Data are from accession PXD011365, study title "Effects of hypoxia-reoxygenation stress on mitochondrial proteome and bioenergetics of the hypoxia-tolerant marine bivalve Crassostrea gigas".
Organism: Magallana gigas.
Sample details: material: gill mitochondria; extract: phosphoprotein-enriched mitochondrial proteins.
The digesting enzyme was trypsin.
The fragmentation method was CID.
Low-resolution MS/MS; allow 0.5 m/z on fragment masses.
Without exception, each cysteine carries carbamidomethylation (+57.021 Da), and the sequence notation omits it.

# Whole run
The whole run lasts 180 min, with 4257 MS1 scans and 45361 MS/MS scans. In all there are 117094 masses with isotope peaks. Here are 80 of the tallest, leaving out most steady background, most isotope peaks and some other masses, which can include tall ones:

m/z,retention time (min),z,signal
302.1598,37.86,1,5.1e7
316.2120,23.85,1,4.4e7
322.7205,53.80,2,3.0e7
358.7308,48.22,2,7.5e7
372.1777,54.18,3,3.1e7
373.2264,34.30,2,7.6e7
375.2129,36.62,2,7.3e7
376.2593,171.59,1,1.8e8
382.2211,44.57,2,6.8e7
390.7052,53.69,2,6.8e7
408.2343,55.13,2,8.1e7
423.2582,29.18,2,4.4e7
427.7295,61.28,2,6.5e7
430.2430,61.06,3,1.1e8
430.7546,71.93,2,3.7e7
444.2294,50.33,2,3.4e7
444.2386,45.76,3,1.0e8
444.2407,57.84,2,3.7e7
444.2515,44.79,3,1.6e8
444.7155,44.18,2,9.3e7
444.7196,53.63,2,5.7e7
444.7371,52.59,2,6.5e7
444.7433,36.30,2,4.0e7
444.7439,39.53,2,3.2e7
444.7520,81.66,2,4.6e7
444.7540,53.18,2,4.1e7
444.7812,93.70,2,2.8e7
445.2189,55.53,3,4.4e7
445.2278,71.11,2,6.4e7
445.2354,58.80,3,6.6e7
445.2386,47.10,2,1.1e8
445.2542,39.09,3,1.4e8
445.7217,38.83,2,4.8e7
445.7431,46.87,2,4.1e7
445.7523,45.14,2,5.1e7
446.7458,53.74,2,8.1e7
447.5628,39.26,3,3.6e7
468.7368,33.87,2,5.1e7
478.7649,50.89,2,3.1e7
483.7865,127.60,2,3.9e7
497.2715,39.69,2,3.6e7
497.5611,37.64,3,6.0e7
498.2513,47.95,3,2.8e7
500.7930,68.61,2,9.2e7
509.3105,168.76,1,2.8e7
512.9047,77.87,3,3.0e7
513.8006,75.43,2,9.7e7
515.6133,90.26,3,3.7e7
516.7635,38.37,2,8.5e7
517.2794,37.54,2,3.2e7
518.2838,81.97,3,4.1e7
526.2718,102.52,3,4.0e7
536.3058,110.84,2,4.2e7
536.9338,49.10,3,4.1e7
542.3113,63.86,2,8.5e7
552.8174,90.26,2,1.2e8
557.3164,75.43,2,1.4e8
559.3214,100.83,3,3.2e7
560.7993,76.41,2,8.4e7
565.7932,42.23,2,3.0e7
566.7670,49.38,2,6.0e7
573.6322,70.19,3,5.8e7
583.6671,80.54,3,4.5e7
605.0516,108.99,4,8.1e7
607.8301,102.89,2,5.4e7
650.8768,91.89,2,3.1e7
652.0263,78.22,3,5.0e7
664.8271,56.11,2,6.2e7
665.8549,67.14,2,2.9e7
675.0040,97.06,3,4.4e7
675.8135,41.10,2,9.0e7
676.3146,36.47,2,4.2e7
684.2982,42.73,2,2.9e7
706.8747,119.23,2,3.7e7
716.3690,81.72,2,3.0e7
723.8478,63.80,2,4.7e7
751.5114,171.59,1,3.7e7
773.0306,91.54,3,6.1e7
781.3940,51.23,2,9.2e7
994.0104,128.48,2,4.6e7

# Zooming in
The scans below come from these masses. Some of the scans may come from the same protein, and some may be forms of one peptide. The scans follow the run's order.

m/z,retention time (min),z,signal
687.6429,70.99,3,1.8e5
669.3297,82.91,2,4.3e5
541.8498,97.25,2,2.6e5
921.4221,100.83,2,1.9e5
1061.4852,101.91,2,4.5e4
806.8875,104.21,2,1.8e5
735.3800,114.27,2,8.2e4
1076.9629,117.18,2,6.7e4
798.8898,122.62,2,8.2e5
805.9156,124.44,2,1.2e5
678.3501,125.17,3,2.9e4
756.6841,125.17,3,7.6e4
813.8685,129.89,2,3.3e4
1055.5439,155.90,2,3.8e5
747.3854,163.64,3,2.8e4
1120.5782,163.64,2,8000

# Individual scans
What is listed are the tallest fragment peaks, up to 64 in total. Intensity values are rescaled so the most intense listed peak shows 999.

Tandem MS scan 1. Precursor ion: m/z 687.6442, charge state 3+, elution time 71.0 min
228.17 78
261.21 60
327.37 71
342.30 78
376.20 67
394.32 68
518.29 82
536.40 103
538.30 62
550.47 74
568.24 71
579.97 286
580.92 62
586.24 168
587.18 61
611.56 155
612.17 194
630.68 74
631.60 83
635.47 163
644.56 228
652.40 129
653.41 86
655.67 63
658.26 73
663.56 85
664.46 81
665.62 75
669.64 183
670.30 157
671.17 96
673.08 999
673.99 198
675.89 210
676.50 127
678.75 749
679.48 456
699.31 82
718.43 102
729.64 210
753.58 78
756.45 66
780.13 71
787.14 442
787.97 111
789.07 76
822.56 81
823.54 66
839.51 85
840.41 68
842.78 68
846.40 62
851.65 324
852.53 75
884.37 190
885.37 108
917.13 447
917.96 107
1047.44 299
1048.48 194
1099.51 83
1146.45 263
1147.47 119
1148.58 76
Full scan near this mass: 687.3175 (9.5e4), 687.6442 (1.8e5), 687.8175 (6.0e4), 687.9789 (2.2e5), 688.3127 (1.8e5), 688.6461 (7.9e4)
Assignment: EVMEDLGESKYQNAEYR (prob. 99%)
Ion assignments:
* 673.08 = y11(2+)
* 917.13 = y15(2+)
* 787.14 = y13(2+)
* 851.65 = y14(2+)
* 579.97 = y9(2+)
* 644.56 = y10(2+)
* 729.64 = y12(2+)
* 586.24 = b5-18
* 635.47 = y10-18(2+) or y5-17
* 652.40 = y5
* 536.40 = y8(2+)
* 699.31 = b6-18
* 756.45 = b7-18
* 538.30 = y4
* 587.18 = b5-18 13C

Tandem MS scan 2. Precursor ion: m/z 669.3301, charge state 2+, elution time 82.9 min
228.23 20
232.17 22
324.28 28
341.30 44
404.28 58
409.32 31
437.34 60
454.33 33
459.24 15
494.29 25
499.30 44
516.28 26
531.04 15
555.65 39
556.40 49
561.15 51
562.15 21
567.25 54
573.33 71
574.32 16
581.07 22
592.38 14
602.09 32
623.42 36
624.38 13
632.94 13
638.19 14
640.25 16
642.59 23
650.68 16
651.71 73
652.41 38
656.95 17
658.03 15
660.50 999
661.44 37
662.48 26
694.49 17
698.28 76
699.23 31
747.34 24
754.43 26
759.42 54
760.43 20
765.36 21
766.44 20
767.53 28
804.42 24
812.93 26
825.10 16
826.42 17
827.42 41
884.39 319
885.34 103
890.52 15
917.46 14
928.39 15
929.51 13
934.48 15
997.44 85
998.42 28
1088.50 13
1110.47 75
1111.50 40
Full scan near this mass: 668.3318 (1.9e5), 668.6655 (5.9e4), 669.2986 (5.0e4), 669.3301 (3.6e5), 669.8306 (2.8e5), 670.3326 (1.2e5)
Assignment: QVLIGEMYGDGR (prob. 99%)
Ion assignments:
* 660.50 = prec-18(2+)
* 884.39 = y8
* 885.34 = y8 13C
* 997.44 = y9
* 698.28 = y6
* 1110.47 = y10
* 437.34 = b4-17
* 404.28 = y4
* 567.25 = y5
* 341.30 = b3
* 499.30 = y9(2+)
* 827.42 = y7
* 1111.50 = y10 13C
* 623.42 = b6-17
* 454.33 = b4
* 699.23 = y6 13C
* 998.42 = y9 13C
* 324.28 = b3-17
* 754.43 = b7-17
* 494.29 = b5-17
* 232.17 = y2
* 228.23 = b2
* 934.48 = b8
* 624.38 = b6-17 13C

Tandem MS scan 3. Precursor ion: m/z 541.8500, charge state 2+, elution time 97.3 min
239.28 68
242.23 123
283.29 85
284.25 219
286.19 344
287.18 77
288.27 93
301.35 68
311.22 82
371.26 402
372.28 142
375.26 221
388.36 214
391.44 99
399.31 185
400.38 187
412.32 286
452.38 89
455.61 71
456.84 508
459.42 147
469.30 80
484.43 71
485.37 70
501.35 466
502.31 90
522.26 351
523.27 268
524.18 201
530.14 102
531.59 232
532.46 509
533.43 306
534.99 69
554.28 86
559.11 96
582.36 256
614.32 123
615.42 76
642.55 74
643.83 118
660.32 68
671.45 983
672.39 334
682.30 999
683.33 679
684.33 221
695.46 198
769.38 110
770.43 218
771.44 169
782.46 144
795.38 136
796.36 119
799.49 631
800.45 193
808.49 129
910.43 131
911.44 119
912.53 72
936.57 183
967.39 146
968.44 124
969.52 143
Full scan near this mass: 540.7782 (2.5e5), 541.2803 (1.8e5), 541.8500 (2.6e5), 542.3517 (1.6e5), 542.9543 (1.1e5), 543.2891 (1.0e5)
Assignment: LGIQGILLQK (prob. 99%)
Ion assignments:
* 671.45 = y6
* 799.49 = y7
* 456.84 = y8(2+)
* 501.35 = y4
* 371.26 = y3-17
* 672.39 = y6 13C
* 412.32 = b4
* 582.36 = b6
* 284.25 = b3
* 388.36 = y3
* 695.46 = b7
* 800.45 = y7 13C
* 400.38 = y7(2+)
* 936.57 = b9
* 782.46 = y7-17
* 969.52 = y9
* 372.28 = y3-17 13C
* 808.49 = b8
* 614.32 = y5
* 502.31 = y4 13C
* 469.30 = b5
* 484.43 = y4-17

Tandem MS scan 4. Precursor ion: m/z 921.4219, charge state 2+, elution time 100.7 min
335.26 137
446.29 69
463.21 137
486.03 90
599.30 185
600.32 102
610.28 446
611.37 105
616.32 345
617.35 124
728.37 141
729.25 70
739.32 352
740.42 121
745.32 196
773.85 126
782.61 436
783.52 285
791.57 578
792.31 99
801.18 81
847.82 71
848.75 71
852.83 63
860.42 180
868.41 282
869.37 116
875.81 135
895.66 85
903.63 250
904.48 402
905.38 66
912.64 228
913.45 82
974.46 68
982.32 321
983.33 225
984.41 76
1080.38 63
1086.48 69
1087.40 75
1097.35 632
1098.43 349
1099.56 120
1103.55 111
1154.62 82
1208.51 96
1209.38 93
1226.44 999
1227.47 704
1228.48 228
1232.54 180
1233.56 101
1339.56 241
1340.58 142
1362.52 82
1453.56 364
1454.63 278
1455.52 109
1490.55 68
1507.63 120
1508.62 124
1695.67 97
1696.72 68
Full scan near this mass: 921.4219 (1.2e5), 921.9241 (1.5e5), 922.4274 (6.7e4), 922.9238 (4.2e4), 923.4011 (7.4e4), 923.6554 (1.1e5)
Assignment: FLQNLEDNEEFQGMK (prob. 99%)
Ion assignments:
* 1226.44 = y10
* 1227.47 = y10 13C
* 1097.35 = y9
* 791.57 = y13(2+)
* 610.28 = y5
* 1453.56 = y12
* 739.32 = y6
* 1098.43 = y9 13C
* 616.32 = b5
* 982.32 = y8
* 868.41 = y7
* 1454.63 = y12 13C
* 1339.56 = y11
* 912.64 = prec-18(2+)
* 983.33 = y8 13C
* 745.32 = b6
* 599.30 = b5-17
* 860.42 = b7
* 1232.54 = b10
* 1340.58 = y11 13C
* 728.37 = b6-17
* 335.26 = y3
* 463.21 = y4
* 1508.62 = b12 13C
* 617.35 = b5 13C
* 740.42 = y6 13C
* 1507.63 = b12
* 869.37 = y7 13C
* 1103.55 = b9
* 611.37 = y5 13C
* 1233.56 = b10 13C
* 1695.67 = b14
* 1208.51 = y10-18
* 1362.52 = b11-17
* 847.82 = y14(2+)
* 729.25 = b6-17 13C
* 446.29 = y4-17
* 1086.48 = b9-17
* 974.46 = b8
* 1490.55 = b12-17
* 1696.72 = b14 13C
* 1080.38 = y9-17

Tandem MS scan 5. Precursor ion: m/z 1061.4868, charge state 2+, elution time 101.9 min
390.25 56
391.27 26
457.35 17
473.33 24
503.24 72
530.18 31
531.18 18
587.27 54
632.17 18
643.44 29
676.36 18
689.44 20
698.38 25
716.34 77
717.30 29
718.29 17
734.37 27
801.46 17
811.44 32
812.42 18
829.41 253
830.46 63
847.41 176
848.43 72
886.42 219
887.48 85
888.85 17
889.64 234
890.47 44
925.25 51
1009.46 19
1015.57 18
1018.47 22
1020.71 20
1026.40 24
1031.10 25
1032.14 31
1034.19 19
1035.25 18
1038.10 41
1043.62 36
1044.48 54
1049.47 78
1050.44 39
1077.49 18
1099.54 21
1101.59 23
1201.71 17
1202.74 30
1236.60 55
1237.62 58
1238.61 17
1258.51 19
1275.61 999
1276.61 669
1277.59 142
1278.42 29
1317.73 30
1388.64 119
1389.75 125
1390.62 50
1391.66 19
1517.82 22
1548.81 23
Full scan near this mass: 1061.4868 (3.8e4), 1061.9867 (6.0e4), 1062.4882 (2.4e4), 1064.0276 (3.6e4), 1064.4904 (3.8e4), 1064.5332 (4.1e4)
Assignment: EGSAPYEIPEYPIEENER (prob. 90%)
Ion assignments:
* 1275.61 = y10
* 1276.61 = y10 13C
* 829.41 = b8-18
* 889.64 = y14(2+)
* 886.42 = y7
* 847.41 = b8
* 1389.75 = y11 13C
* 1388.64 = y11
* 887.48 = y7 13C
* 1049.47 = y8
* 716.34 = b7-18
* 848.43 = b8 13C
* 830.46 = b8-18 13C
* 1236.60 = b11
* 587.27 = b6-18
* 1050.44 = y8 13C
* 530.18 = y4-17
* 734.37 = b7
* 1517.82 = y12
* 676.36 = y5

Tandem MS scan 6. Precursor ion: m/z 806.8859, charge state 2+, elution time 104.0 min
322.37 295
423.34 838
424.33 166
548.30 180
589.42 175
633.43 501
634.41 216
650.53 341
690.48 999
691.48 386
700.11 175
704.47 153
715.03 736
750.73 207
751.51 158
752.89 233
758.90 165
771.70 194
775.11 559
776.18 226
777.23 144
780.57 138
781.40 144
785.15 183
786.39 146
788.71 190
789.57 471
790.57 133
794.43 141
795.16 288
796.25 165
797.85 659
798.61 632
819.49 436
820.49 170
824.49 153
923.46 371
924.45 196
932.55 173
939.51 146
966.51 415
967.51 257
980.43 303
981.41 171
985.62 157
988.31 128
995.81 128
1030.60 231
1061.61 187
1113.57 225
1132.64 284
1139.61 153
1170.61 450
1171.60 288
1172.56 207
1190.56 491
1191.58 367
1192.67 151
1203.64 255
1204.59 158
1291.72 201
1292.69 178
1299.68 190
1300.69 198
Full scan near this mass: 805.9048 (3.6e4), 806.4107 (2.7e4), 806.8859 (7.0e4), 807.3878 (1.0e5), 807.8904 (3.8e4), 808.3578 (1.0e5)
Assignment: AIEEGFM[+15.9949]EGPLTFR (prob. 99%)
Ion assignments:
* 690.48 = y6
* 423.34 = y3
* 715.03 = y12(2+)
* 797.85 = prec-18(2+)
* 633.43 = y5
* 1190.56 = b11
* 1170.61 = y10
* 819.49 = y7
* 966.51 = y8
* 691.48 = y6 13C
* 923.46 = b8
* 1191.58 = b11 13C
* 650.53 = y11(2+)
* 980.43 = b9
* 322.37 = y2
* 1171.60 = y10 13C
* 967.51 = y8 13C
* 1113.57 = y9
* 634.41 = y5 13C
* 1291.72 = b12
* 924.45 = b8 13C
* 771.70 = y13(2+)
* 1299.68 = y11
* 1292.69 = b12 13C
* 981.41 = b9 13C
* 820.49 = y7 13C
* 424.33 = y3 13C
* 794.43 = b7

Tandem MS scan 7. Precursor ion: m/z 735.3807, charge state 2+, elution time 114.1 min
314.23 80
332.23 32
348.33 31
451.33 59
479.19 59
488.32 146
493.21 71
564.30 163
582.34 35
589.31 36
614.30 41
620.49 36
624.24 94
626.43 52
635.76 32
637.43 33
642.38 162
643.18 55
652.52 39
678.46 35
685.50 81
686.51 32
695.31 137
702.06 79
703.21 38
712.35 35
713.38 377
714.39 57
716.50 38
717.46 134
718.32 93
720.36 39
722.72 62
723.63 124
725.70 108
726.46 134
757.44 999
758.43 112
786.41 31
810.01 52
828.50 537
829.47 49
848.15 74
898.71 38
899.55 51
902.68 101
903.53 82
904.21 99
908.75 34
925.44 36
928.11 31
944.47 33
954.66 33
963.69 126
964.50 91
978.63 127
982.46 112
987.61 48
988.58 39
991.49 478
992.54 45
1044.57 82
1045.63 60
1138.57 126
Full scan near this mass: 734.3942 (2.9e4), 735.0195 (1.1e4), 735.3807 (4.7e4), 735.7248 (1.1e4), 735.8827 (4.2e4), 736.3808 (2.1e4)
Assignment: MSLFYAPATPMLK (prob. 99%)
Ion assignments:
* 757.44 = y7
* 828.50 = y8
* 991.49 = y9
* 713.38 = b6
* 642.38 = b5 or y6-18
* 488.32 = y4
* 695.31 = b6-18
* 726.46 = prec-18(2+)
* 1138.57 = y10
* 982.46 = b9
* 758.43 = y7 13C
* 624.24 = b5-18
* 314.23 = b3-18
* 479.19 = b4
* 451.33 = a4
* 714.39 = b6 13C
* 626.43 = y11(2+)
* 829.47 = y8 13C
* 992.54 = y9 13C
* 614.30 = a5
* 589.31 = y5
* 332.23 = b3

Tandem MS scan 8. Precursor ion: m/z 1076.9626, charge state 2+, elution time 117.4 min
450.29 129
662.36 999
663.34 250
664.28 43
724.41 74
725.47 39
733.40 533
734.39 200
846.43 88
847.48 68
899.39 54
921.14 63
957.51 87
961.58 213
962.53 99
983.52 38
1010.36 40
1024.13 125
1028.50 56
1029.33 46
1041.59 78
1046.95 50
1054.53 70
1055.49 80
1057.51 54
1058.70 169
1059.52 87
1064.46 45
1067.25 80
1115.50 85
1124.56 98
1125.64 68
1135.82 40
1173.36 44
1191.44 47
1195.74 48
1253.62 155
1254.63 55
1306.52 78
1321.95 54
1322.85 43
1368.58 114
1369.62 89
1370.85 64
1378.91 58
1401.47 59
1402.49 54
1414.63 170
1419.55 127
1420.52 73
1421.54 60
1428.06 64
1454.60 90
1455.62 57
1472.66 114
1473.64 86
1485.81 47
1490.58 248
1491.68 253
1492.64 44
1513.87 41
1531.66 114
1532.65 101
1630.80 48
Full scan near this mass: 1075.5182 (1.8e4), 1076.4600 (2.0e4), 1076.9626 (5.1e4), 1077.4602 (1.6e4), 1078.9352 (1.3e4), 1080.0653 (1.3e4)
Assignment: MSSTDVYDEYDLAPDFQR via the M+1 peak (prob. 99%)
Ion assignments:
* 662.36 = y5
* 733.40 = y6
* 1491.68 = b13 13C
* 663.34 = y5 13C
* 1490.58 = b13
* 961.58 = y8
* 734.39 = y6 13C
* 1253.62 = y10
* 450.29 = y3
* 1419.55 = b12
* 1472.66 = b13-18
* 1368.58 = y11
* 1531.66 = y12
* 1532.65 = y12 13C
* 962.53 = y8 13C
* 1124.56 = y9
* 1369.62 = y11 13C
* 846.43 = y7
* 1473.64 = b13-18 13C
* 1067.25 = prec-18(2+)
* 1306.52 = b11
* 1420.52 = b12 13C
* 1125.64 = y9 13C
* 1028.50 = b9
* 1254.63 = y10 13C
* 899.39 = b8
* 1630.80 = y13
* 1191.44 = b10
* 1029.33 = b9 13C
* 1010.36 = b9-18

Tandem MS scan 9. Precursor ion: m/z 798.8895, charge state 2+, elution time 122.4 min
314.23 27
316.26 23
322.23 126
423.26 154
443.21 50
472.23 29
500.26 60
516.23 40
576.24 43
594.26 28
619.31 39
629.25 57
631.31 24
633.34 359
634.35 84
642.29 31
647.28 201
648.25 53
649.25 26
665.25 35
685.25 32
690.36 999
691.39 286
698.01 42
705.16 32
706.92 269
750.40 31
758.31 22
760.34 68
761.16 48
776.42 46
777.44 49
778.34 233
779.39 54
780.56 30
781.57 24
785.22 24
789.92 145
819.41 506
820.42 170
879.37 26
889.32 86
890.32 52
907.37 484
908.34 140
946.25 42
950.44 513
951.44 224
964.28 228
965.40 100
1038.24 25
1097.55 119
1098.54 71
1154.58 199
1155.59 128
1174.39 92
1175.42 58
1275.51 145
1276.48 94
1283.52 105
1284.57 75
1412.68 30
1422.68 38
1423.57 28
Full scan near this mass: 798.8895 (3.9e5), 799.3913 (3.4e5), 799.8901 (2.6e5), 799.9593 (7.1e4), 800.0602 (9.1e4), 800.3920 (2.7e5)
Compared with scan 6, the neutral mass is about 15.99 Da lighter. Recurring here: that scan's y2, y3, y5, y6 and y7. Moved by the same mass: that scan's b7 to 778.34, b8 to 907.37, b9 to 964.28, b11 to 1174.39, b12 to 1275.51.
Assignment: AIEEGFMEGPLTFR (prob. 99%)
Ion assignments:
* 690.36 = y6
* 950.44 = y8
* 819.41 = y7
* 907.37 = b8
* 633.34 = y5
* 691.39 = y6 13C
* 706.92 = y12(2+)
* 778.34 = b7
* 964.28 = b9
* 951.44 = y8 13C
* 647.28 = b6
* 1154.58 = y10
* 820.42 = y7 13C
* 423.26 = y3
* 789.92 = prec-18(2+)
* 1275.51 = b12
* 908.34 = b8 13C
* 1155.59 = y10 13C
* 322.23 = y2
* 1097.55 = y9
* 1283.52 = y11
* 965.40 = b9 13C
* 1276.48 = b12 13C
* 1174.39 = b11
* 889.32 = b8-18
* 634.35 = y5 13C
* 1284.57 = y11 13C
* 1098.54 = y9 13C
* 760.34 = b7-18
* 500.26 = b5
* 1175.42 = b11 13C
* 629.25 = b6-18
* 779.39 = b7 13C
* 648.25 = b6 13C
* 890.32 = b8-18 13C
* 443.21 = b4
* 619.31 = a6
* 1422.68 = b13
* 642.29 = y11(2+)
* 750.40 = a7
* 1412.68 = y12
* 472.23 = a5
* 1423.57 = b13 13C
* 314.23 = b3
* 879.37 = a8

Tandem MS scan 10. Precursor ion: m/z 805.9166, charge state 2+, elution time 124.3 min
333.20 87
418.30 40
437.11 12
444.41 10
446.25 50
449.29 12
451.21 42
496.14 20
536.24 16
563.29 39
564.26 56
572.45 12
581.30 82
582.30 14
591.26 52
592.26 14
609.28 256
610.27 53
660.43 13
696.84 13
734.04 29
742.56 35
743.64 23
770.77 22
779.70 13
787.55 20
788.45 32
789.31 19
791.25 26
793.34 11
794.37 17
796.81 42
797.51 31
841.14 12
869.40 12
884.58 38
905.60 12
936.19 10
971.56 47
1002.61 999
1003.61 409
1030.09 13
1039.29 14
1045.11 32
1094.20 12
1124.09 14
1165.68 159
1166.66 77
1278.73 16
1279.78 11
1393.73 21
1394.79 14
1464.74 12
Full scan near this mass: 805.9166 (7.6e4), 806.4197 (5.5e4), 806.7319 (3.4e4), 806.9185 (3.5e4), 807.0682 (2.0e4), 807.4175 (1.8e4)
Assignment: CGDLYPYGLQLLAK (prob. 99%)
Ion assignments:
* 1002.61 = y9
* 1003.61 = y9 13C
* 609.28 = b5
* 1165.68 = y10
* 333.20 = b3
* 581.30 = a5
* 1166.66 = y10 13C
* 610.27 = b5 13C
* 591.26 = b5-18
* 446.25 = b4
* 418.30 = a4
* 742.56 = y7
* 592.26 = b5-18 13C
* 572.45 = y5
* 1464.74 = b13
* 869.40 = b7
* 444.41 = y4

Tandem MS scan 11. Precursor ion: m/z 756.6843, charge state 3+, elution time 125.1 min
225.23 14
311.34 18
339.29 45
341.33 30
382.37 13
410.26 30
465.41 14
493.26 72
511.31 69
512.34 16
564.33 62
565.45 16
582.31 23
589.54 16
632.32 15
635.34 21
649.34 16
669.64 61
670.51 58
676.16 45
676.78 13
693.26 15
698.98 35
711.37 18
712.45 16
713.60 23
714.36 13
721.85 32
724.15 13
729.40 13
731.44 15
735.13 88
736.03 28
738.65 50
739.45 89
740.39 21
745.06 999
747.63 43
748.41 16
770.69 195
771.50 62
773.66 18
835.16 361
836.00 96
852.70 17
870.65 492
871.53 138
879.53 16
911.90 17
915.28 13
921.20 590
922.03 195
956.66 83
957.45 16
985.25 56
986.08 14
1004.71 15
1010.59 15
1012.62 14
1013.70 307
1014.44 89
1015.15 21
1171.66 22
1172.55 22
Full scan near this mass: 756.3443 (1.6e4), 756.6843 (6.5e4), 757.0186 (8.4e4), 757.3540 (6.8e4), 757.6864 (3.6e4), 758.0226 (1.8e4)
Assignment: ELGGATAEAMCEALAFEADRR (prob. 99%)
Ion assignments:
* 921.20 = y16(2+)
* 870.65 = y15(2+)
* 835.16 = y14(2+)
* 1013.70 = y19(2+)
* 770.69 = y13(2+)
* 735.13 = y12(2+)
* 956.66 = y17(2+)
* 511.31 = b6-18
* 669.64 = y11(2+)
* 985.25 = y18(2+)
* 738.65 = b15(2+)
* 339.29 = b4-18
* 676.16 = y19(3+)
* 410.26 = b5-18
* 582.31 = b7-18
* 512.34 = b6-18 13C

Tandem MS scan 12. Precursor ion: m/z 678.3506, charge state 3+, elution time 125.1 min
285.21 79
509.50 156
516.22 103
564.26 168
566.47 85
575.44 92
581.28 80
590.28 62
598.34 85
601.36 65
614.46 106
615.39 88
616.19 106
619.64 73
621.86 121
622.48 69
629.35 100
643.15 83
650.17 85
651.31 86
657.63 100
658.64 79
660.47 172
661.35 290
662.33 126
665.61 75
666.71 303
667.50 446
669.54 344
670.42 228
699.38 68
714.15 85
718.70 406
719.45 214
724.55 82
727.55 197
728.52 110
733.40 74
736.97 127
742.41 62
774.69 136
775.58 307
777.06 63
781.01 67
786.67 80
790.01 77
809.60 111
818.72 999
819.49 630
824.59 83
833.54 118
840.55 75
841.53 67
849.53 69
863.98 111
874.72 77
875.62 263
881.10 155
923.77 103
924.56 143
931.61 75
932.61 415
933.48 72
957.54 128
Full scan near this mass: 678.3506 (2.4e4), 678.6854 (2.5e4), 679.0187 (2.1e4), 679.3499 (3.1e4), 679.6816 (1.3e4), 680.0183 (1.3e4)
Assignment: GLNISLSTDDPLQFHFTK (prob. 99%)
Ion assignments:
* 818.72 = y14(2+)
* 667.50 = b7-18
* 718.70 = y12(2+)
* 661.35 = y5-18
* 662.33 = y5-18 13C
* 621.86 = y16(3+)
* 598.34 = b6
* 581.28 = b6-17
* 285.21 = b3
* 742.41 = b14-18(2+)

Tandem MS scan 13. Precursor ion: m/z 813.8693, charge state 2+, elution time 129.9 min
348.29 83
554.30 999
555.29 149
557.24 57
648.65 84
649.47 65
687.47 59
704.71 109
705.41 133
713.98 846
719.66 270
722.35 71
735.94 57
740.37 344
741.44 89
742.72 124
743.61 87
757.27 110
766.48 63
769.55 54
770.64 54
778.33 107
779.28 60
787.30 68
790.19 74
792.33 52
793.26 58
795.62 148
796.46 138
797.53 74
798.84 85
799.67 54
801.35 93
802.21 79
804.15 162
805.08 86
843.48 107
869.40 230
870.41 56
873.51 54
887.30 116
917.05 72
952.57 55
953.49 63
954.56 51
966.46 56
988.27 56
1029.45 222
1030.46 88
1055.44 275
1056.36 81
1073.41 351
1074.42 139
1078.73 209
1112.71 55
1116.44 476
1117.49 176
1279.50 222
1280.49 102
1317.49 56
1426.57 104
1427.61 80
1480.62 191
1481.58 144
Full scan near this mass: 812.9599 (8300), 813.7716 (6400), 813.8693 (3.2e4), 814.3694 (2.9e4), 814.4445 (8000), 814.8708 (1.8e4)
Assignment: SIFYSCEWPFYK (prob. 99%)
Ion assignments:
* 554.30 = y4
* 713.98 = y10(2+)
* 1116.44 = y8
* 1073.41 = b8
* 740.37 = y5
* 1055.44 = b8-18
* 869.40 = y6
* 1029.45 = y7
* 1279.50 = y9
* 1480.62 = b11
* 1117.49 = y8 13C
* 555.29 = y4 13C
* 1481.58 = b11 13C
* 1074.42 = b8 13C
* 887.30 = b7
* 1426.57 = y10
* 1280.49 = y9 13C
* 741.44 = y5 13C
* 1030.46 = y7 13C
* 348.29 = b3
* 1056.36 = b8-18 13C
* 1427.61 = y10 13C
* 722.35 = y5-18
* 870.41 = y6 13C
* 1317.49 = b10

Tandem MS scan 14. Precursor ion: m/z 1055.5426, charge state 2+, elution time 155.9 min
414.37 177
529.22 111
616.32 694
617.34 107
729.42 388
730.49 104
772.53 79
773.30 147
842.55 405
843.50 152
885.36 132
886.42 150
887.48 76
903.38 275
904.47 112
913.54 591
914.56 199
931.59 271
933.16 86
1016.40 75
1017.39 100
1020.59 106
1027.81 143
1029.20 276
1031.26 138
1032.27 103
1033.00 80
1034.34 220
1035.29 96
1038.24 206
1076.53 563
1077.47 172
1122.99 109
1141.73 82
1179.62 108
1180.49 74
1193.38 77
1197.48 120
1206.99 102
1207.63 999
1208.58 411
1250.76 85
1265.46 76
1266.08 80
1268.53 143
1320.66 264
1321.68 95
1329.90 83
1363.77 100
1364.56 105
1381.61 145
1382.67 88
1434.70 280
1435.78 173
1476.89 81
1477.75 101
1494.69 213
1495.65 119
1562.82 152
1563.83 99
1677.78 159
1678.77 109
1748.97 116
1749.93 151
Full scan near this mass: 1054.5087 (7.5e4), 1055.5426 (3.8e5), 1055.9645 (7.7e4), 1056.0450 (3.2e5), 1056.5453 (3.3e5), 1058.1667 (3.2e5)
Assignment: TFLADQNIMYALISDGPLK (prob. 99%)
Ion assignments:
* 1207.63 = y11
* 616.32 = y6
* 913.54 = y9
* 1076.53 = y10
* 1208.58 = y11 13C
* 842.55 = y8
* 729.42 = y7
* 1434.70 = y13
* 903.38 = b8
* 931.59 = y17(2+)
* 1320.66 = y12
* 1034.34 = b9
* 1494.69 = b13
* 914.56 = y9 13C
* 414.37 = y4
* 1435.78 = y13 13C
* 1077.47 = y10 13C
* 1677.78 = y15
* 1562.82 = y14
* 843.50 = y8 13C
* 1749.93 = y16 13C
* 886.42 = b8-17
* 773.30 = b7-17
* 1381.61 = b12
* 1268.53 = b11
* 885.36 = b8-18
* 1197.48 = b10
* 1495.65 = b13 13C
* 1748.97 = y16
* 904.47 = b8 13C
* 529.22 = y5
* 1179.62 = b10-18
* 617.34 = y6 13C
* 1364.56 = b12-17
* 730.49 = y7 13C
* 1477.75 = b13-17
* 1017.39 = b9-17
* 1563.83 = y14 13C
* 1035.29 = b9 13C
* 1321.68 = y12 13C
* 1382.67 = b12 13C
* 772.53 = b7-18
* 887.48 = b8-17 13C
* 1016.40 = b9-18

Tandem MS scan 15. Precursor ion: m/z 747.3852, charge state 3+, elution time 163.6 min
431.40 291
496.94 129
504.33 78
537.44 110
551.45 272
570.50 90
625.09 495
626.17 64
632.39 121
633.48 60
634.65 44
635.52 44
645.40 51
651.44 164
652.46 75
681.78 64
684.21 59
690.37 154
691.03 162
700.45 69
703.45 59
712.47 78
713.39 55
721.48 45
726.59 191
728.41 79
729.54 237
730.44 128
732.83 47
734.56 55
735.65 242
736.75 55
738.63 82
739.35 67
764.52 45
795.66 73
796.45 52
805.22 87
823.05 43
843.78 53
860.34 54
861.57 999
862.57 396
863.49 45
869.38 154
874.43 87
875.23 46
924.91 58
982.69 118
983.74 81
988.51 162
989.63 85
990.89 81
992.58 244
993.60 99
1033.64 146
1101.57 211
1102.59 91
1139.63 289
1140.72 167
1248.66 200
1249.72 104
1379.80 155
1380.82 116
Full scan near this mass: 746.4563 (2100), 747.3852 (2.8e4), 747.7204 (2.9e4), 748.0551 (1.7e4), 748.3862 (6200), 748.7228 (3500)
Assignment: NFQEILENIFMPLFEVTR (prob. 99%)
Ion assignments:
* 861.57 = y7
* 625.09 = b10(2+)
* 862.57 = y7 13C
* 431.40 = y7(2+)
* 1139.63 = y9
* 551.45 = b9(2+)
* 992.58 = y8
* 1101.57 = b9
* 1248.66 = b10
* 1140.72 = y9 13C
* 651.44 = y5
* 988.51 = b8
* 1379.80 = b11
* 869.38 = b14(2+)
* 690.37 = b11(2+)
* 1033.64 = b17(2+)
* 496.94 = y8(2+)
* 632.39 = b5
* 1380.82 = b11 13C
* 1249.72 = b10 13C
* 993.60 = y8 13C
* 1102.59 = b9 13C
* 570.50 = y9(2+)
* 874.43 = b7
* 805.22 = y13(2+)
* 989.63 = b8 13C
* 728.41 = b6-17
* 504.33 = y4
* 652.46 = y5 13C
* 795.66 = b13(2+)
* 684.21 = y11(2+)
* 875.23 = b7 13C
* 764.52 = y6

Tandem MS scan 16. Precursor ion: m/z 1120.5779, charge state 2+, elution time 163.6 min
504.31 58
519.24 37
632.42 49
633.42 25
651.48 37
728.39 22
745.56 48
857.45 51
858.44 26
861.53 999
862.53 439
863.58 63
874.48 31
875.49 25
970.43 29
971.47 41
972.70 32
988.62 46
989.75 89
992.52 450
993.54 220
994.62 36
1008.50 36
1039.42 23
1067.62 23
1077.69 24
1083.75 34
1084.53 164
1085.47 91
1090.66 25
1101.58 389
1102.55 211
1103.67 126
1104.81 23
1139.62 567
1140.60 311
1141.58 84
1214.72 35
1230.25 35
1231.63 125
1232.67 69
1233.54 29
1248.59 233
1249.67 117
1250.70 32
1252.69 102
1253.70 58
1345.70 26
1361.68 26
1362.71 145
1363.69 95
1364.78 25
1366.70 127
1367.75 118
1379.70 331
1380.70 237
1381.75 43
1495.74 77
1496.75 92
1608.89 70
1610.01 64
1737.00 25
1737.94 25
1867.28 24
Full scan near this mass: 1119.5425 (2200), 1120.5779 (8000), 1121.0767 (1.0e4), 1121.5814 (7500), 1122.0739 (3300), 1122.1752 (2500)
The same neutral mass as scan 15, in a different charge state and at about the same time. Recurring here: scan 15's b9, b10, b11, y4, y5, y7, y8 and y9.
Assignment: NFQEILENIFMPLFEVTR (prob. 99%)
Ion assignments:
* 861.53 = y7
* 1139.62 = y9
* 992.52 = y8
* 862.53 = y7 13C
* 1101.58 = b9
* 1379.70 = b11
* 1140.60 = y9 13C
* 1380.70 = b11 13C
* 1248.59 = b10
* 993.54 = y8 13C
* 1102.55 = b9 13C
* 1084.53 = b9-17
* 1362.71 = b11-17
* 1366.70 = y11
* 1231.63 = b10-17
* 1367.75 = y11 13C
* 1249.67 = b10 13C
* 1252.69 = y10
* 1363.69 = b11-17 13C
* 1085.47 = b9-17 13C
* 1495.74 = y12
* 1608.89 = y13
* 1232.67 = b10-17 13C
* 1610.01 = y13 13C
* 504.31 = y4
* 1253.70 = y10 13C
* 857.45 = b7-17
* 632.42 = b5
* 988.62 = b8
* 971.47 = b8-17
* 519.24 = b4
* 651.48 = y5
* 874.48 = b7
* 970.43 = b8-18
* 858.44 = b7-17 13C
* 1361.68 = b11-18
* 1737.94 = b14 13C
* 1737.00 = b14
* 728.39 = b6-17

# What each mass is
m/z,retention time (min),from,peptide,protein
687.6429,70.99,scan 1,EVMEDLGESKYQNAEYR,AMP deaminase (A0A8W8L5V8)
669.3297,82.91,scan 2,QVLIGEMYGDGR,Complex 1 LYR protein domain-containing protein (A0A8W8K7J8)
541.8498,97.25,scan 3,LGIQGILLQK,Alpha-galactosidase (A0A8W8JIN1)
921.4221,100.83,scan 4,FLQNLEDNEEFQGMK,AMP deaminase (A0A8W8L5V8)
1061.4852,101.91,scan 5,EGSAPYEIPEYPIEENER,AMP deaminase (A0A8W8L5V8)
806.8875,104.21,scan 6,AIEEGFM[+15.9949]EGPLTFR,Small ribosomal subunit protein mS40 (A0A8W8KU82)
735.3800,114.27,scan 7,MSLFYAPATPMLK,CYRIA/CYRIB Rac1 binding domain-containing protein (A0A8W8L7E3)
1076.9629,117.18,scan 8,MSSTDVYDEYDLAPDFQR via the M+1 peak,a variant or close relative of AMP deaminase (A0A8W8L5V8)
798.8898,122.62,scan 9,AIEEGFMEGPLTFR,Small ribosomal subunit protein mS40 (A0A8W8KU82)
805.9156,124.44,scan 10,CGDLYPYGLQLLAK,V-type proton ATPase subunit (A0A8W8K2T6)
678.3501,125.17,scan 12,GLNISLSTDDPLQFHFTK,AMP deaminase (A0A8W8L5V8)
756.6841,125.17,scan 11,ELGGATAEAMCEALAFEADRR,V-type proton ATPase subunit (A0A8W8K2T6)
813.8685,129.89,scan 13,SIFYSCEWPFYK,Alpha-galactosidase (A0A8W8JIN1)
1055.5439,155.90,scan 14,TFLADQNIMYALISDGPLK,AMP deaminase (A0A8W8L5V8)
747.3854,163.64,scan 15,NFQEILENIFMPLFEVTR,AMP deaminase (A0A8W8L5V8)
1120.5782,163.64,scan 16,NFQEILENIFMPLFEVTR,AMP deaminase (A0A8W8L5V8)

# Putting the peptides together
- Scans 1, 4, 5, 8, 12, 14, 15 and 16: 7 peptides of AMP deaminase (A0A8W8L5V8, Magallana gigas) or of its close relatives.
- Scans 3 and 13: 2 peptides of Alpha-galactosidase (A0A8W8JIN1, Magallana gigas). These scans cover residues 272-283 and 400-409 of its 494 residues.
- Scans 10 and 11: 2 peptides of V-type proton ATPase subunit (A0A8W8K2T6, Magallana gigas). These scans cover residues 200-220 and 245-258 of its 352 residues.